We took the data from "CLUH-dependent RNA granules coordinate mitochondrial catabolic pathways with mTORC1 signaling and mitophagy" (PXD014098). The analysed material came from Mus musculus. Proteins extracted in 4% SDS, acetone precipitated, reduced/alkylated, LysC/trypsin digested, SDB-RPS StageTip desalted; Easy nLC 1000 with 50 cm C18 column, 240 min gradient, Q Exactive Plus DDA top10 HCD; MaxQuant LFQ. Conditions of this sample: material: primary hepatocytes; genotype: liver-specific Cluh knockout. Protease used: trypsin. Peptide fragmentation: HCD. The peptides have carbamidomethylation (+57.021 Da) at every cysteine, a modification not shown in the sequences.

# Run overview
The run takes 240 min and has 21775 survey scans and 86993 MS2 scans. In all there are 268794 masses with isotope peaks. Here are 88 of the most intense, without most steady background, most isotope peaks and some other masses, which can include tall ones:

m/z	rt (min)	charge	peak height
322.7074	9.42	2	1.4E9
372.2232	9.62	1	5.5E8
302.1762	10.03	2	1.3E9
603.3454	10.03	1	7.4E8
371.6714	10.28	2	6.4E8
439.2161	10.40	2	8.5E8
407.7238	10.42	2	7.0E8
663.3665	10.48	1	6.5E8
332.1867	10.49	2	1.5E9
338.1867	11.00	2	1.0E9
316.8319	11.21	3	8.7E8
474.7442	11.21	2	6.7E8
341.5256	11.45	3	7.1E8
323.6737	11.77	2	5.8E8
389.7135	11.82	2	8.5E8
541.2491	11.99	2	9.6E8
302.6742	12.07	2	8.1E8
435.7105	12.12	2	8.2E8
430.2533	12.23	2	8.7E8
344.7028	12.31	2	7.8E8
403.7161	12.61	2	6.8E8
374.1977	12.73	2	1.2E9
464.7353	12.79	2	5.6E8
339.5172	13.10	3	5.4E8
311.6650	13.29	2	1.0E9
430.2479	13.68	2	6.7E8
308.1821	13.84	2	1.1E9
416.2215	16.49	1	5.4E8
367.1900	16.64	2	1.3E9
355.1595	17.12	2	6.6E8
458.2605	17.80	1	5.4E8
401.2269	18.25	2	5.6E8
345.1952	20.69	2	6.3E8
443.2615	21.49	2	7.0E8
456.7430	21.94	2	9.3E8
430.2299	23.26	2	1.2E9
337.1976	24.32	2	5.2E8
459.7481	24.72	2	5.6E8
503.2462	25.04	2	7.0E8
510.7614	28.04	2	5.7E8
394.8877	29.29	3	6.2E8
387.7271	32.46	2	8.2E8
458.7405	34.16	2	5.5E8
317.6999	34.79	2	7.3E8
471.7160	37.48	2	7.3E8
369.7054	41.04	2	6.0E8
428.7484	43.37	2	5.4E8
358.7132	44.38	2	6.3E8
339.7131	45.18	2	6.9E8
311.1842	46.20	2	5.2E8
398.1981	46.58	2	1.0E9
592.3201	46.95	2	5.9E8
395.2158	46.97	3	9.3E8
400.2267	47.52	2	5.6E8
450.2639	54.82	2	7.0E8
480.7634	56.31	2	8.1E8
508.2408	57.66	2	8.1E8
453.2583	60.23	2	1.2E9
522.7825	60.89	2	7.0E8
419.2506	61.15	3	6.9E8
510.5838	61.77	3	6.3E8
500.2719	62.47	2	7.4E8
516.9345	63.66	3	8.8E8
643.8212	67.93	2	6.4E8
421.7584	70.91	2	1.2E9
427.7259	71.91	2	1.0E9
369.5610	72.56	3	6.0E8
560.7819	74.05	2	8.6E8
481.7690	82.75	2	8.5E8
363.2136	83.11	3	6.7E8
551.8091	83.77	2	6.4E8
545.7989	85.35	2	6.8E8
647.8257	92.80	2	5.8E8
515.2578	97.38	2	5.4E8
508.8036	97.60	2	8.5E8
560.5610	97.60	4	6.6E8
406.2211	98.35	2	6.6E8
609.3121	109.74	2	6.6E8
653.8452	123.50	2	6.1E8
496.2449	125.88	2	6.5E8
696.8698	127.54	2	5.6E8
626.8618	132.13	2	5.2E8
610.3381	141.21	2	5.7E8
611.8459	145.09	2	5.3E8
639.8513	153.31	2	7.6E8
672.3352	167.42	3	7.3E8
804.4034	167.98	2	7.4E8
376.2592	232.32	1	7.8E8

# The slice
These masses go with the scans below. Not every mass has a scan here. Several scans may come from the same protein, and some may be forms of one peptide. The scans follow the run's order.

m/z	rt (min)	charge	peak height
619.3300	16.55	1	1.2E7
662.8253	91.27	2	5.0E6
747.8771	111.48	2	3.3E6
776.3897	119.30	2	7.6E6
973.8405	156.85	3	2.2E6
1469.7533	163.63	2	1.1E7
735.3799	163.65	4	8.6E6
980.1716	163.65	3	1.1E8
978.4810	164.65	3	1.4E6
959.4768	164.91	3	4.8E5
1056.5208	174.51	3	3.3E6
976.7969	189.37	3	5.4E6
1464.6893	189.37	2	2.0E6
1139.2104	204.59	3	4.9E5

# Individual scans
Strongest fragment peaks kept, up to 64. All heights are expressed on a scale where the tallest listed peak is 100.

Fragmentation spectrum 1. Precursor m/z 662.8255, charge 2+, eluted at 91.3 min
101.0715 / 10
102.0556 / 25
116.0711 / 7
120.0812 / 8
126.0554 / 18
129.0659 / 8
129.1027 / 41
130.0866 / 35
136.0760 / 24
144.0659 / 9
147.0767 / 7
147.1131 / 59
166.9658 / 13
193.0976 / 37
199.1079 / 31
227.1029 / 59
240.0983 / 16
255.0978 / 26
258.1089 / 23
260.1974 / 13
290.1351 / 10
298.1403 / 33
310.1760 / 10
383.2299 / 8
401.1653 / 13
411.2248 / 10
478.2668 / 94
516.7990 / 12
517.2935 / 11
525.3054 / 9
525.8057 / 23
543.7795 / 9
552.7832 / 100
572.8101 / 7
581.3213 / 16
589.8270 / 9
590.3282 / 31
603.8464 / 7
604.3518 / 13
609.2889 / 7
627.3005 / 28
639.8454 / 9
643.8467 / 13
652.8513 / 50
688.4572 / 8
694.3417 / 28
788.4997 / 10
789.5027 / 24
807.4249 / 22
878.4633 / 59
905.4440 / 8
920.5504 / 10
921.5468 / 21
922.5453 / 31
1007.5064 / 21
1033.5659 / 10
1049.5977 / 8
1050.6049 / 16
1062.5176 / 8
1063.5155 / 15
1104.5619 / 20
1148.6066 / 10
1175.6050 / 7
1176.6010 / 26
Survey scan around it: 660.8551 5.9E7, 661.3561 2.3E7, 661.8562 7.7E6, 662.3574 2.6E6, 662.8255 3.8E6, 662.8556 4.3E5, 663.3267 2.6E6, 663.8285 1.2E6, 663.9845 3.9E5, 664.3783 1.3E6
What each peak is: y1 147.1131 | y2 310.1760 | y4 478.2668 | y6 694.3417 | y7 807.4249 | y8 878.4633 | y9 1007.5064 | y10 1104.5619 | y10++ 552.7832 | y1-H2O 129.1027 | y1-NH3 130.0866 | y10-H2O++ 543.7795 | a2 193.0976 | int(PEA) 298.1403 | int(PEAL) 411.2248 | int(PEALTD) 627.3005 | imm E 102.0556 | imm Y 136.0760
Peptide call: GYPEALTDPAYK
Probability: 99%
Source protein: Carbamoyl-phosphate synthase [ammonia], mitochondrial (Cps1, Q8C196)

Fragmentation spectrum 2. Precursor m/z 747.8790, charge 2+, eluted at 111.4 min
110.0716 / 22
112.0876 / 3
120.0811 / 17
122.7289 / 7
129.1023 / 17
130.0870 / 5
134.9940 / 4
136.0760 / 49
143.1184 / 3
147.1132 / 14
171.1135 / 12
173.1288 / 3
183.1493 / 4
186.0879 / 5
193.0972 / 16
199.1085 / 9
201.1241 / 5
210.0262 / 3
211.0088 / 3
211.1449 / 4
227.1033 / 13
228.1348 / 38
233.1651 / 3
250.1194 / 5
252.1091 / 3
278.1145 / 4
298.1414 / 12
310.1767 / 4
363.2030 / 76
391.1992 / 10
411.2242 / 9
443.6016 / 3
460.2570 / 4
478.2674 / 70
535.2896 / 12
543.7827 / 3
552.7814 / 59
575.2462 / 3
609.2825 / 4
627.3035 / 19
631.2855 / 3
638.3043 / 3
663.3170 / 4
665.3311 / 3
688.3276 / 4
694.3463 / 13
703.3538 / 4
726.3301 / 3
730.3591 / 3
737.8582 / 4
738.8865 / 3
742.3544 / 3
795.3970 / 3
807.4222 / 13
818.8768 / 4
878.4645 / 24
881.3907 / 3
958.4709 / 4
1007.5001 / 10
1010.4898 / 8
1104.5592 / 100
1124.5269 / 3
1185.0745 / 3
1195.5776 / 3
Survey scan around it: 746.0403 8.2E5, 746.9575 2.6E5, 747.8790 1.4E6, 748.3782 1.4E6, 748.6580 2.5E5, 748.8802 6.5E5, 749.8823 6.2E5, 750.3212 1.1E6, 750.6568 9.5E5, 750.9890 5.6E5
Against scan 1, this peptide measures about 170.11 Da heavier. The peaks in common include that scan's y2, y4, y6, y7, y8, y9, y10 and y10++.
What each peak is: y1 147.1132 | y2 310.1767 | y4 478.2674 | y6 694.3463 | y7 807.4222 | y8 878.4645 | y9 1007.5001 | y10 1104.5592 | y10++ 552.7814 | b2 171.1135 | b3 228.1348 | b4 391.1992 | b7 688.3276 | y1-H2O 129.1023 | y1-NH3 130.0870 | y3-H2O 363.2030 | y4-H2O 460.2570 | y10-H2O++ 543.7827 | a2 143.1184 | int(PE-CO) 199.1085 | int(PE) 227.1033 | int(GGY) 278.1145 | int(PEA) 298.1414 | int(PEAL) 411.2242 | int(PEALTD) 627.3035 | imm Y 136.0760
Peptide call: LGGYPEALTDPAYK
Probability: 99%
Source protein: Carbamoyl-phosphate synthase [ammonia], mitochondrial (Cps1, Q8C196)

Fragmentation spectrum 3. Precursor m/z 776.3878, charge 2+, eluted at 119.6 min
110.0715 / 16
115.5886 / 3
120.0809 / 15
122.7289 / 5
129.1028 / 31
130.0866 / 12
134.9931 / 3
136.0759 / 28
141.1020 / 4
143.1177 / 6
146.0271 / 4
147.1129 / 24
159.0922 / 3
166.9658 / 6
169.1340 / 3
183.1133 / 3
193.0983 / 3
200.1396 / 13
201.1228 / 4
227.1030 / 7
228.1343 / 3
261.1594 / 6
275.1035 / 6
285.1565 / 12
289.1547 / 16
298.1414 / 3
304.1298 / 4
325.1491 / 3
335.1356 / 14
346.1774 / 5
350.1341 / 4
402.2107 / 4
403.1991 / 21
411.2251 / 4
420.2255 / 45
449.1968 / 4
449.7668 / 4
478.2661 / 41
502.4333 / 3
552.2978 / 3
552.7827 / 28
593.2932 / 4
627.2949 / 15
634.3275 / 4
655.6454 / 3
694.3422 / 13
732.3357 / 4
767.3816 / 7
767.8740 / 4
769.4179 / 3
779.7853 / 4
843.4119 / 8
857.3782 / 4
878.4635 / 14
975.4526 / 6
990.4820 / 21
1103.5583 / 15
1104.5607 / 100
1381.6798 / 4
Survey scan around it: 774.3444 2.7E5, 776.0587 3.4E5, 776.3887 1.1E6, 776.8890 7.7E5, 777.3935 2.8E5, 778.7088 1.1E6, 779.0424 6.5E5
Compared with scan 2, this peptide measures about 57.02 Da heavier. Recurring here: scan 2's y1, y4, y6, y8, y10 and y10++. Shifted by that mass: scan 2's b2 to 228.1343 (b3 here), b3 to 285.1565 (b4 here).
What each peak is: y1 147.1129 | y4 478.2661 | y5 593.2932 | y6 694.3422 | y8 878.4635 | y10 1104.5607 | y10++ 552.7827 | b3 228.1343 | b4 285.1565 | y1-H2O 129.1028 | y1-NH3 130.0866 | y9-NH3 990.4820 | a2 143.1177 | a3 200.1396 | precursor-H2O++ 767.3816 | precursor-NH3++ 767.8740 | int(PE) 227.1030 | int(PEA) 298.1414 | int(PEAL) 411.2251 | int(PEALTD) 627.2949 | imm Y 136.0759
Peptide call: GLGGYPEALTDPAYK
Probability: 99%
Source protein: Carbamoyl-phosphate synthase [ammonia], mitochondrial (Cps1, Q8C196)

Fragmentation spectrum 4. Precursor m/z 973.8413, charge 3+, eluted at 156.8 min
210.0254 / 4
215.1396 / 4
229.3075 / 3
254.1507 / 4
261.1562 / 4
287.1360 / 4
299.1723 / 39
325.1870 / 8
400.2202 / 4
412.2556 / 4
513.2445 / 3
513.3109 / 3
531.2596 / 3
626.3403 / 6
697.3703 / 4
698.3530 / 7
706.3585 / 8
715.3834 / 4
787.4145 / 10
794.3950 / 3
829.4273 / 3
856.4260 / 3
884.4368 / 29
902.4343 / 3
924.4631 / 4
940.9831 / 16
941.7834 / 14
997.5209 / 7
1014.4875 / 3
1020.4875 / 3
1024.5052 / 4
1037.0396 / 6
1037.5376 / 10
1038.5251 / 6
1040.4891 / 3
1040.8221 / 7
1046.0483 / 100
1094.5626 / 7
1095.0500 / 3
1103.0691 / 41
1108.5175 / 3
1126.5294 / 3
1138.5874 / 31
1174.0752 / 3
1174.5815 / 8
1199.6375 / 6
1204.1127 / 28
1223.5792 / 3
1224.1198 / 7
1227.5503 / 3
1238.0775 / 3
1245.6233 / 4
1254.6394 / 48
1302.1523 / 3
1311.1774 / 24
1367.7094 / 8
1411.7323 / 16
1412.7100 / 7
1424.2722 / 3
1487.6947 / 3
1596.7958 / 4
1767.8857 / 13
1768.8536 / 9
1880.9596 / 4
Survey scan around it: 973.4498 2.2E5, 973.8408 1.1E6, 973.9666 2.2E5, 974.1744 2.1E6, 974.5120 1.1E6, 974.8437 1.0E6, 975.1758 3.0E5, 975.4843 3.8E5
What each peak is: y2 261.1562 | y11 1199.6375 | y13 1411.7323 | y13++ 706.3585 | y16 1596.7958 | y18 1767.8857 | y18++ 884.4368 | y19 1880.9596 | y19++ 940.9831 | y20++ 997.5209 | y21++ 1046.0483 | y22++ 1103.0691 | y23++ 1138.5874 | y24++ 1204.1127 | y25++ 1254.6394 | y26++ 1311.1774 | y27++ 1367.7094 | b3 299.1723 | b4 412.2556 | b5 513.3109 | b7 715.3834 | b8 829.4273 | y21-H2O++ 1037.0396 | y21-NH3++ 1037.5376 | y22-NH3++ 1094.5626 | y25-H2O++ 1245.6233 | y26-H2O++ 1302.1523 | b6-H2O 626.3403 | b7-H2O 697.3703 | b7-NH3 698.3530 | int(LT) 215.1396 | int(NPI) 325.1870
Peptide call: GQILTMANPIIGNGGAPDTTARD[Dehydrated]ELGLNK
Probability: 40%
Not ruled out: GQILTMANPIIGNGGAPDT[Dehydrated]TARDELGLNK (confidence 15%); GQILTMANPIIGNGGAPDTT[Dehydrated]ARDELGLNK (confidence 15%); GQILTMANPIIGNGGAPDTTARDE[Dehydrated]LGLNK (confidence 10%)
Positional isomers that this scan does not fully resolve.
Source protein: Carbamoyl-phosphate synthase [ammonia], mitochondrial (Cps1, Q8C196), if the peptide is right

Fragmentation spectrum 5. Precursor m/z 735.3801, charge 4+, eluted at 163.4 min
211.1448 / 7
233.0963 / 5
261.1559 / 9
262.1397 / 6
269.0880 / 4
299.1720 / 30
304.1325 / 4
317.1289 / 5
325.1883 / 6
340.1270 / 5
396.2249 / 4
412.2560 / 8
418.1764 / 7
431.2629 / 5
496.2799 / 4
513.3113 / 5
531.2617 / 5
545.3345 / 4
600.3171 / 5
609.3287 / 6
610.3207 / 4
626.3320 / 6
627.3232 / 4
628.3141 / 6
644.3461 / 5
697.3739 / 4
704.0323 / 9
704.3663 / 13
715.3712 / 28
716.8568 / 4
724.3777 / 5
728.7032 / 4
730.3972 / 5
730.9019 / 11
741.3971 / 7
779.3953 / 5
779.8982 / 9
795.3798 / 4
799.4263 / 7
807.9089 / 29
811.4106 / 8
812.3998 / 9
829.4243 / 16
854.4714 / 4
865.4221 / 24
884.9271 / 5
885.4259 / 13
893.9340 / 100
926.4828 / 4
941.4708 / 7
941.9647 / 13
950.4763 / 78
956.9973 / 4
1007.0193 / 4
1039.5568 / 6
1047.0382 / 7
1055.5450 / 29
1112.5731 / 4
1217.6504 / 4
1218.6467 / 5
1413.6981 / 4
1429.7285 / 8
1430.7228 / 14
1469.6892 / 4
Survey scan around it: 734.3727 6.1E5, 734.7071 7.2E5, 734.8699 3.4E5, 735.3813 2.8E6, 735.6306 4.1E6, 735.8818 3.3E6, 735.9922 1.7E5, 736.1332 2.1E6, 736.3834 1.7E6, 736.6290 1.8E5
What each peak is: y2 261.1559 | y4 431.2629 | y11 1217.6504 | y11++ 609.3287 | y13 1429.7285 | y15++ 779.3953 | y16++ 807.9089 | y17++ 865.4221 | y18++ 893.9340 | y19++ 950.4763 | y20++ 1007.0193 | y21++ 1055.5450 | y21+++ 704.0323 | y22++ 1112.5731 | b3 299.1720 | b4 412.2560 | b6 644.3461 | b8 829.4243 | b9 926.4828 | b10 1039.5568 | y18-H2O++ 884.9271 | y18-NH3++ 885.4259 | y19-H2O++ 941.4708 | y19-NH3++ 941.9647 | y21-NH3++ 1047.0382 | b5-NH3 496.2799 | b6-H2O 626.3320 | b6-NH3 627.3232 | b7-H2O 697.3739 | b8-H2O 811.4106 | b8-NH3 812.3998 | int(PI) 211.1448 | int(TM) 233.0963 | int(TMA) 304.1325 | int(MAN) 317.1289 | int(NPI) 325.1883 | int(ANPI) 396.2249 | int(TMAN) 418.1764 | y21+++ isotope 704.3663 | y15++ isotope 779.8982 | y11 isotope 1218.6467
Peptide call: GQILTMANPIIGN[Deamidated]GGAPDTTARDELGLNK
Probability: 99%
Source protein: Carbamoyl-phosphate synthase [ammonia], mitochondrial (Cps1, Q8C196)

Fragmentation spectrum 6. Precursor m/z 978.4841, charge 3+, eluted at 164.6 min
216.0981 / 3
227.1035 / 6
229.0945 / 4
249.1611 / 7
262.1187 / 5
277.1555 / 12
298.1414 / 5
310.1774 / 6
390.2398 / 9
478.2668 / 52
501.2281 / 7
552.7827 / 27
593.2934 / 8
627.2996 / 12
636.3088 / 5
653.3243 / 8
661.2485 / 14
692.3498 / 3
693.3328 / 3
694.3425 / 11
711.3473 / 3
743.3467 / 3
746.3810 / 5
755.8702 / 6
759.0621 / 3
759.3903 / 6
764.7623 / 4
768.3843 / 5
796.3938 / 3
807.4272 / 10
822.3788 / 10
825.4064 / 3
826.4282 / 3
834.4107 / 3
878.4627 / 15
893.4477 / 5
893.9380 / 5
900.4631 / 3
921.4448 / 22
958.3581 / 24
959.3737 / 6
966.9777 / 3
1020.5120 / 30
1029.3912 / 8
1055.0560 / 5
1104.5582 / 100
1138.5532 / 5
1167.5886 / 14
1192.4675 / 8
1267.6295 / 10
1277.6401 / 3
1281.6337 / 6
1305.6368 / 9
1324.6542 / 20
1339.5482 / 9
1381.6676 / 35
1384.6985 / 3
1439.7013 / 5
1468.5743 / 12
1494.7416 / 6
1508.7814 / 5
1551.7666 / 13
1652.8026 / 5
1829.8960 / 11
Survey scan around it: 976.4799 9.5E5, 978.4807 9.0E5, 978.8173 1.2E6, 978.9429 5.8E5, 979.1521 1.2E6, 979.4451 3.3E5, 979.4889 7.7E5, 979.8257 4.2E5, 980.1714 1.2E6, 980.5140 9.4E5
Compared with scan 3, this peptide measures about 1381.67 Da heavier. The peaks in common include that scan's y4, y5, y6, y8, y10 and y10++.
What each peak is: y2 310.1774 | y4 478.2668 | y5 593.2934 | y6 694.3425 | y7 807.4272 | y8 878.4627 | y10 1104.5582 | y10++ 552.7827 | y11 1267.6295 | y12 1324.6542 | y13 1381.6676 | y14 1494.7416 | y15 1551.7666 | y16 1652.8026 | b7 636.3088 | b8 693.3328 | b9 822.3788 | b10 921.4448 | b11 1020.5120 | b12 1167.5886 | b13 1281.6337 | b15 1439.7013 | b19 1829.8960 | b15-H2O++ 711.3473 | b16-NH3++ 768.3843 | b17-H2O++ 796.3938 | b18-NH3++ 825.4064 | a10 893.4477 | int(NT) 216.0981 | int(PE) 227.1035 | int(FN) 262.1187 | int(PEA) 298.1414 | int(PEALTD) 627.2996
Peptide call: GHPSSVAGEVVFNTGLGGYPEALTDPAYK
Probability: 99%
Source protein: Carbamoyl-phosphate synthase [ammonia], mitochondrial (Cps1, Q8C196)

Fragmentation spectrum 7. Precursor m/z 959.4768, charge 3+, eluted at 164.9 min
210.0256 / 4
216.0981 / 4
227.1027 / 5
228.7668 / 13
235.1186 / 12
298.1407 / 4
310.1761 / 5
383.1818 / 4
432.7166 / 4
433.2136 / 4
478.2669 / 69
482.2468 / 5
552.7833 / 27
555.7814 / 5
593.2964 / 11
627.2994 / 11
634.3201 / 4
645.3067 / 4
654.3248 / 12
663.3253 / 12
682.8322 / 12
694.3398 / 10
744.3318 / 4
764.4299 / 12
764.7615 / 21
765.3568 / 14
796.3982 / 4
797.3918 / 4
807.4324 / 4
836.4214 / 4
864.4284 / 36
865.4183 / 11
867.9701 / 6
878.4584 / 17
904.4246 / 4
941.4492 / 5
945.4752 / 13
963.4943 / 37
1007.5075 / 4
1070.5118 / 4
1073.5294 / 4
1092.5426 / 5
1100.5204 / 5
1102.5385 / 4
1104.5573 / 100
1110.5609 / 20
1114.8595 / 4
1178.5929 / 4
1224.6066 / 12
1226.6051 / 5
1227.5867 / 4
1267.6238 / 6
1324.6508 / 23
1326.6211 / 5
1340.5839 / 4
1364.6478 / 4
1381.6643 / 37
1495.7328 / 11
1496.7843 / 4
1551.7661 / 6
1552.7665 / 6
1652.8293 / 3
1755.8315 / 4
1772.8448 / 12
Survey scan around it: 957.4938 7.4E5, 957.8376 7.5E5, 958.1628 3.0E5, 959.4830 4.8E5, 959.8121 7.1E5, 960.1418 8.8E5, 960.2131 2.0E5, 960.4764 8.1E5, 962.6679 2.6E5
Against scan 6, the neutral mass is about 57.02 Da lighter. The peaks in common include that scan's y8, y10, y10++, y11, y12, y13, y15 and y16. Moved by the same mass: that scan's b9 to 765.3568 (b8 here), b10 to 864.4284 (b9 here), b11 to 963.4943 (b10 here), b12 to 1110.5609 (b11 here), b13 to 1224.6066 (b12 here).
What each peak is: y2 310.1761 | y4 478.2669 | y5 593.2964 | y6 694.3398 | y7 807.4324 | y8 878.4584 | y9 1007.5075 | y10 1104.5573 | y10++ 552.7833 | y11 1267.6238 | y11++ 634.3201 | y12 1324.6508 | y13 1381.6643 | y15 1551.7661 | y16 1652.8293 | b2 235.1186 | b8 765.3568 | b8++ 383.1818 | b9 864.4284 | b9++ 432.7166 | b10 963.4943 | b10++ 482.2468 | b11 1110.5609 | b11++ 555.7814 | b12 1224.6066 | b13++ 663.3253 | b15 1495.7328 | b16 1552.7665 | b18 1772.8448 | b10-H2O 945.4752 | b11-H2O 1092.5426 | b13-H2O++ 654.3248 | b14-H2O 1364.6478 | b14-H2O++ 682.8322 | b17-H2O++ 796.3982 | b18-NH3 1755.8315 | int(NT) 216.0981 | int(PE) 227.1027 | int(PEA) 298.1407 | int(PEALTD) 627.2994
Peptide call: HPSSVAGEVVFNTGLGGYPEALTDPAYK
Probability: 99%
Source protein: Carbamoyl-phosphate synthase [ammonia], mitochondrial (Cps1, Q8C196)

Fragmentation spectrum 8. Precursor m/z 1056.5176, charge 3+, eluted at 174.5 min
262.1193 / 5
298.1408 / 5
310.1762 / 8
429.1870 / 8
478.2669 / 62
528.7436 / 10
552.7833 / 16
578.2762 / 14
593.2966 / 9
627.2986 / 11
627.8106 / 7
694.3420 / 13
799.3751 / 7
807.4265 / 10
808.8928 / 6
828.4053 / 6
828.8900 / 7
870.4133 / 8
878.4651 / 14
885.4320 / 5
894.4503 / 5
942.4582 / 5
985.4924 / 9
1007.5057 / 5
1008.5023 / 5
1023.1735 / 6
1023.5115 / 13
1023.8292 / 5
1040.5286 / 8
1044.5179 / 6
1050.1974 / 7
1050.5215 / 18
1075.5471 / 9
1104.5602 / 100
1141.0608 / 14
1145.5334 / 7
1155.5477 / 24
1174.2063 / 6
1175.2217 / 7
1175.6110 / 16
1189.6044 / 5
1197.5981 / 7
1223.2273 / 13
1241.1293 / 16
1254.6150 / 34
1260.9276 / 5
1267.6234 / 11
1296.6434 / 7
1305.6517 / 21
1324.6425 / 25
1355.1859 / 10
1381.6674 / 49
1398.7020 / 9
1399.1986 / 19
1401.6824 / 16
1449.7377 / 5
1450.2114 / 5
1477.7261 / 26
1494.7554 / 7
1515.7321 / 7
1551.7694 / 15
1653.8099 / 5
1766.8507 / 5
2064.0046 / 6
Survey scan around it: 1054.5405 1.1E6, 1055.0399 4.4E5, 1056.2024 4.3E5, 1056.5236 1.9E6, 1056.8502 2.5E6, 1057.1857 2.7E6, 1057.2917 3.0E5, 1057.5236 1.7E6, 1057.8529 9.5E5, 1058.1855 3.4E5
Relative to scan 6, this peptide measures about 234.10 Da heavier. Shared peaks include scan 6's y8, y10, y10++, y11, y12, y13, y14 and y15. Moved by the same mass: scan 6's b7 to 870.4133 (b9 here), b10 to 1155.5477 (b12 here), b11 to 1254.6150 (b13 here), b12 to 1401.6824 (b14 here), b13 to 1515.7321 (b15 here).
What each peak is: y2 310.1762 | y4 478.2669 | y5 593.2966 | y6 694.3420 | y7 807.4265 | y8 878.4651 | y9 1007.5057 | y10 1104.5602 | y10++ 552.7833 | y11 1267.6234 | y12 1324.6425 | y13 1381.6674 | y14 1494.7554 | y15 1551.7694 | y17 1766.8507 | b4 429.1870 | b8 799.3751 | b9 870.4133 | b11++ 528.7436 | b12 1155.5477 | b12++ 578.2762 | b13 1254.6150 | b13++ 627.8106 | b14 1401.6824 | b15 1515.7321 | b16++ 808.8928 | b21 2064.0046 | y14-NH3 1477.7261 | y22-NH3++ 1141.0608 | b17-NH3++ 828.8900 | b18-NH3++ 885.4320 | b20-NH3++ 942.4582 | precursor-H2O+++ 1050.5215 | int(FN) 262.1193 | int(PEA) 298.1408 | int(PEALTD) 627.2986 | y9 isotope 1008.5023
Peptide call: SFGHPSSVAGEVVFNTGLGGYPEALTDPAYK
Probability: 99%
Source protein: Carbamoyl-phosphate synthase [ammonia], mitochondrial (Cps1, Q8C196)

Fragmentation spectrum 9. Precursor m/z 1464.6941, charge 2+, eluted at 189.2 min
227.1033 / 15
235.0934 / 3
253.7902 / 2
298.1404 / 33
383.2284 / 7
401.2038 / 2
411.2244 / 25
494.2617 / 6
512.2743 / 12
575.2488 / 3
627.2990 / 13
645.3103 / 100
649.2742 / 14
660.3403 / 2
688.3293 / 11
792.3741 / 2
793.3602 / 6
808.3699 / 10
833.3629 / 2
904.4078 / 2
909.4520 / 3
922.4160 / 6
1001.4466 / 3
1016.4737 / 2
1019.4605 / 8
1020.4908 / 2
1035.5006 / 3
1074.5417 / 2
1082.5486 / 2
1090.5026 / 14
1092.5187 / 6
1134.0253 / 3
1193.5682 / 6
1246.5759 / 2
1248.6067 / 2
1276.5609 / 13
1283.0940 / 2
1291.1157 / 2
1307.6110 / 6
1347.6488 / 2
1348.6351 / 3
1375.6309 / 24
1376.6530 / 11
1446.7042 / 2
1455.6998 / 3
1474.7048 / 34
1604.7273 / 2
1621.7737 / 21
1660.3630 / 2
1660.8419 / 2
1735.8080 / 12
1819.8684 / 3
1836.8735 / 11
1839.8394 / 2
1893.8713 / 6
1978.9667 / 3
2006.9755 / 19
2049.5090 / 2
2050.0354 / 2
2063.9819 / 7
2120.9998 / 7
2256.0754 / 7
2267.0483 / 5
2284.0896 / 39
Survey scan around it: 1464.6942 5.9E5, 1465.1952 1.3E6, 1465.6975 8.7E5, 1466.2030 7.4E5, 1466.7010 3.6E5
What each peak is: y2 235.0934 | y6 645.3103 | y7 808.3699 | y9 922.4160 | y10 1035.5006 | y11 1092.5187 | y12 1193.5682 | y13 1307.6110 | b6 649.2742 | b8 833.3629 | b10 1019.4605 | b11 1090.5026 | b13 1276.5609 | b14 1375.6309 | b14++ 688.3293 | b15 1474.7048 | b16 1621.7737 | b17 1735.8080 | b18 1836.8735 | b19 1893.8713 | b20 2006.9755 | b21 2063.9819 | b22 2120.9998 | b23 2284.0896 | b26++ 1291.1157 | b27++ 1347.6488 | y4-H2O 401.2038 | y6-H2O 627.2990 | y9-H2O 904.4078 | b10-H2O 1001.4466 | b23-NH3 2267.0483 | b23-NH3++ 1134.0253 | b25-H2O++ 1246.5759 | a15 1446.7042 | a20 1978.9667 | a23 2256.0754 | precursor-H2O++ 1455.6998 | int(PE) 227.1033 | int(PEA) 298.1404 | int(PEAL) 411.2244 | int(PEALT) 512.2743
Peptide call: GYSFGHPSSVAGEVVFNTGLGGYPEALTD
Probability: 99%
Source protein: Carbamoyl-phosphate synthase [ammonia], mitochondrial (Cps1, Q8C196)

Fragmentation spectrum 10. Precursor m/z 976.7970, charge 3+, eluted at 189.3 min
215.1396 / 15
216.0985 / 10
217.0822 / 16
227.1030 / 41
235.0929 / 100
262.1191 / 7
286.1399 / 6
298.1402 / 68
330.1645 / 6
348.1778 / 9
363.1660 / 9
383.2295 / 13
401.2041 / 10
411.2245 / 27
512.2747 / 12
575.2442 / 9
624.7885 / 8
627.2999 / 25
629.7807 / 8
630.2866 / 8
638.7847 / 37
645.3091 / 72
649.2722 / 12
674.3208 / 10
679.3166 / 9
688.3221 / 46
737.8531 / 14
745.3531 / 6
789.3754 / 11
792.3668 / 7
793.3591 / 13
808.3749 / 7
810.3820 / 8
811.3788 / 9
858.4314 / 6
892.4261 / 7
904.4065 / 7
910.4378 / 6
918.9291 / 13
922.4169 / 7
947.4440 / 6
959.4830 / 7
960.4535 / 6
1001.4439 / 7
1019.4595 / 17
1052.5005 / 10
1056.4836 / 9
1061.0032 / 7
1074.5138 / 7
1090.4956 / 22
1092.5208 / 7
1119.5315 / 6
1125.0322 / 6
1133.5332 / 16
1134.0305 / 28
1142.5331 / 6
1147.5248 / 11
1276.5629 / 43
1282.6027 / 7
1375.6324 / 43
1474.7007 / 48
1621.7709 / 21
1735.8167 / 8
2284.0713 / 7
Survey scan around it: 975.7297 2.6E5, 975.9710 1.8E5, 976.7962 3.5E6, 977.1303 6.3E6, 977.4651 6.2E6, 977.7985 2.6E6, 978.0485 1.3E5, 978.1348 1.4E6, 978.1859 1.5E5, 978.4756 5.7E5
The same neutral mass as scan 9, at another charge and at about the same time. Recurring here: scan 9's b16, b17, b23, y2, y6, y7, y9 and y11.
What each peak is: y2 235.0929 | y3 348.1778 | y6 645.3091 | y7 808.3749 | y9 922.4169 | y11 1092.5208 | b6 649.2722 | b10 1019.4595 | b11 1090.4956 | b12 1147.5248 | b13 1276.5629 | b13++ 638.7847 | b14 1375.6324 | b14++ 688.3221 | b15 1474.7007 | b15++ 737.8531 | b16 1621.7709 | b16++ 811.3788 | b17 1735.8167 | b18++ 918.9291 | b19++ 947.4440 | b22++ 1061.0032 | b23 2284.0713 | b23++ 1142.5331 | y2-H2O 217.0822 | y3-H2O 330.1645 | y4-H2O 401.2041 | y6-H2O 627.2999 | y9-H2O 904.4065 | y11-H2O 1074.5138 | b10-H2O 1001.4439 | b13-H2O++ 629.7807 | b14-H2O++ 679.3166 | b22-NH3++ 1052.5005 | b23-H2O++ 1133.5332 | b23-NH3++ 1134.0305 | b26-NH3++ 1282.6027 | a12 1119.5315 | int(LT) 215.1396 | int(NT) 216.0985 | int(PE) 227.1030 | int(FN) 262.1191 | int(GEV) 286.1399 | int(PEA) 298.1402 | int(FNT) 363.1660 | int(PEAL) 411.2245 | int(PEALT) 512.2747 | b13-H2O++ isotope 630.2866
Peptide call: GYSFGHPSSVAGEVVFNTGLGGYPEALTD
Probability: 99%
Source protein: Carbamoyl-phosphate synthase [ammonia], mitochondrial (Cps1, Q8C196)

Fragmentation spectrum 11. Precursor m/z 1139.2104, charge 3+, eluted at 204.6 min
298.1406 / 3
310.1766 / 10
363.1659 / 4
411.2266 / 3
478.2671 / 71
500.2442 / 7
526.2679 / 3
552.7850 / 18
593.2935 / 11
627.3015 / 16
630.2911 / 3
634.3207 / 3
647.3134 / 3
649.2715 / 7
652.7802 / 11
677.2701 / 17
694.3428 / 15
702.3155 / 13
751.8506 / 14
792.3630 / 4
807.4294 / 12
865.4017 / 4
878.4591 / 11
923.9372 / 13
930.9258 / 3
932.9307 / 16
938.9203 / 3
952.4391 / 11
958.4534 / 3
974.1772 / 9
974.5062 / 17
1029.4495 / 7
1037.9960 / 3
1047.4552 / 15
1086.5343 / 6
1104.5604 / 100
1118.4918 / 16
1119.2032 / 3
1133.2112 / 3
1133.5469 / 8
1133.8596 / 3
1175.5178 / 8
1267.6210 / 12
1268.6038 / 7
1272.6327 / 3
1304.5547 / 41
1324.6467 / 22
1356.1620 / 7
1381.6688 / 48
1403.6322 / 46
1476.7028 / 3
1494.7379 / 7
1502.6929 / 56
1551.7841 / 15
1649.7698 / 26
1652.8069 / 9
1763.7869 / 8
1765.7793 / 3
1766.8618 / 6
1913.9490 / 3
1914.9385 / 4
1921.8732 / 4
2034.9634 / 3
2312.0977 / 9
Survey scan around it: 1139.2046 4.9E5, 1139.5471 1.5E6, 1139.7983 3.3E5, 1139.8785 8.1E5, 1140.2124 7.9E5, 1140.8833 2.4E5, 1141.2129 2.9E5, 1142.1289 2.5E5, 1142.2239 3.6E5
What each peak is: y2 310.1766 | y4 478.2671 | y5 593.2935 | y6 694.3428 | y7 807.4294 | y8 878.4591 | y10 1104.5604 | y10++ 552.7850 | y11 1267.6210 | y11++ 634.3207 | y12 1324.6467 | y13 1381.6688 | y14 1494.7379 | y15 1551.7841 | y16 1652.8069 | y17 1766.8618 | y18 1913.9490 | b6 677.2701 | b10 1047.4552 | b11 1118.4918 | b12 1175.5178 | b13 1304.5547 | b13++ 652.7802 | b14 1403.6322 | b14++ 702.3155 | b15 1502.6929 | b15++ 751.8506 | b16 1649.7698 | b17 1763.7869 | b18++ 932.9307 | b19 1921.8732 | b20 2034.9634 | b10-H2O 1029.4495 | b19-H2O++ 952.4391 | a6 649.2715 | precursor-H2O+++ 1133.2112 | precursor-NH3+++ 1133.5469 | int(PEA) 298.1406 | int(FNT) 363.1659 | int(PEAL) 411.2266 | int(PEALTD) 627.3015 | y18 isotope 1914.9385
Peptide call: GYS[Formyl]FGHPSSVAGEVVFNTGLGGYPEALTDPAYK
Probability: 30%
Not ruled out: [Formyl]-GYSFGHPSSVAGEVVFNTGLGGYPEALTDPAYK (confidence 20%); GYSFGHPS[Formyl]SVAGEVVFNTGLGGYPEALTDPAYK (confidence 15%); GYSFGHPSS[Formyl]VAGEVVFNTGLGGYPEALTDPAYK (confidence 15%)
Positional isomers that this scan does not fully resolve.
Source protein: Carbamoyl-phosphate synthase [ammonia], mitochondrial (Cps1, Q8C196), if the peptide is right

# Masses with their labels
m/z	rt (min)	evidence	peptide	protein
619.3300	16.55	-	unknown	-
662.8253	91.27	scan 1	GYPEALTDPAYK	Cps1
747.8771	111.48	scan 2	LGGYPEALTDPAYK	Cps1
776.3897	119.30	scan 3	GLGGYPEALTDPAYK	Cps1
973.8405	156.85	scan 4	GQILTMANPIIGNGGAPDTTARD[Dehydrated]ELGLNK (only a guess)	Cps1, if the peptide is right
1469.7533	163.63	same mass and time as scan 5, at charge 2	GQILTMANPIIGN[Deamidated]GGAPDTTARDELGLNK	Cps1
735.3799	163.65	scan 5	GQILTMANPIIGN[Deamidated]GGAPDTTARDELGLNK	Cps1
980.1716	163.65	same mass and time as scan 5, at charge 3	GQILTMANPIIGN[Deamidated]GGAPDTTARDELGLNK	Cps1
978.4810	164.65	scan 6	GHPSSVAGEVVFNTGLGGYPEALTDPAYK	Cps1
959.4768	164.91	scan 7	HPSSVAGEVVFNTGLGGYPEALTDPAYK	Cps1
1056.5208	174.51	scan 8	SFGHPSSVAGEVVFNTGLGGYPEALTDPAYK	Cps1
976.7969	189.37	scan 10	GYSFGHPSSVAGEVVFNTGLGGYPEALTD	Cps1
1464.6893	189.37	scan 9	GYSFGHPSSVAGEVVFNTGLGGYPEALTD	Cps1
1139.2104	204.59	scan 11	GYS[Formyl]FGHPSSVAGEVVFNTGLGGYPEALTDPAYK (only a guess)	Cps1, if the peptide is right

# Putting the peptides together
- Scans 1, 2, 3, 5, 6, 7, 8, 9 and 10: 8 peptides of Carbamoyl-phosphate synthase [ammonia], mitochondrial (Cps1, Q8C196). These scans cover residues 58-119 of its 1500 residues. Scans 4 and 11 may belong here too.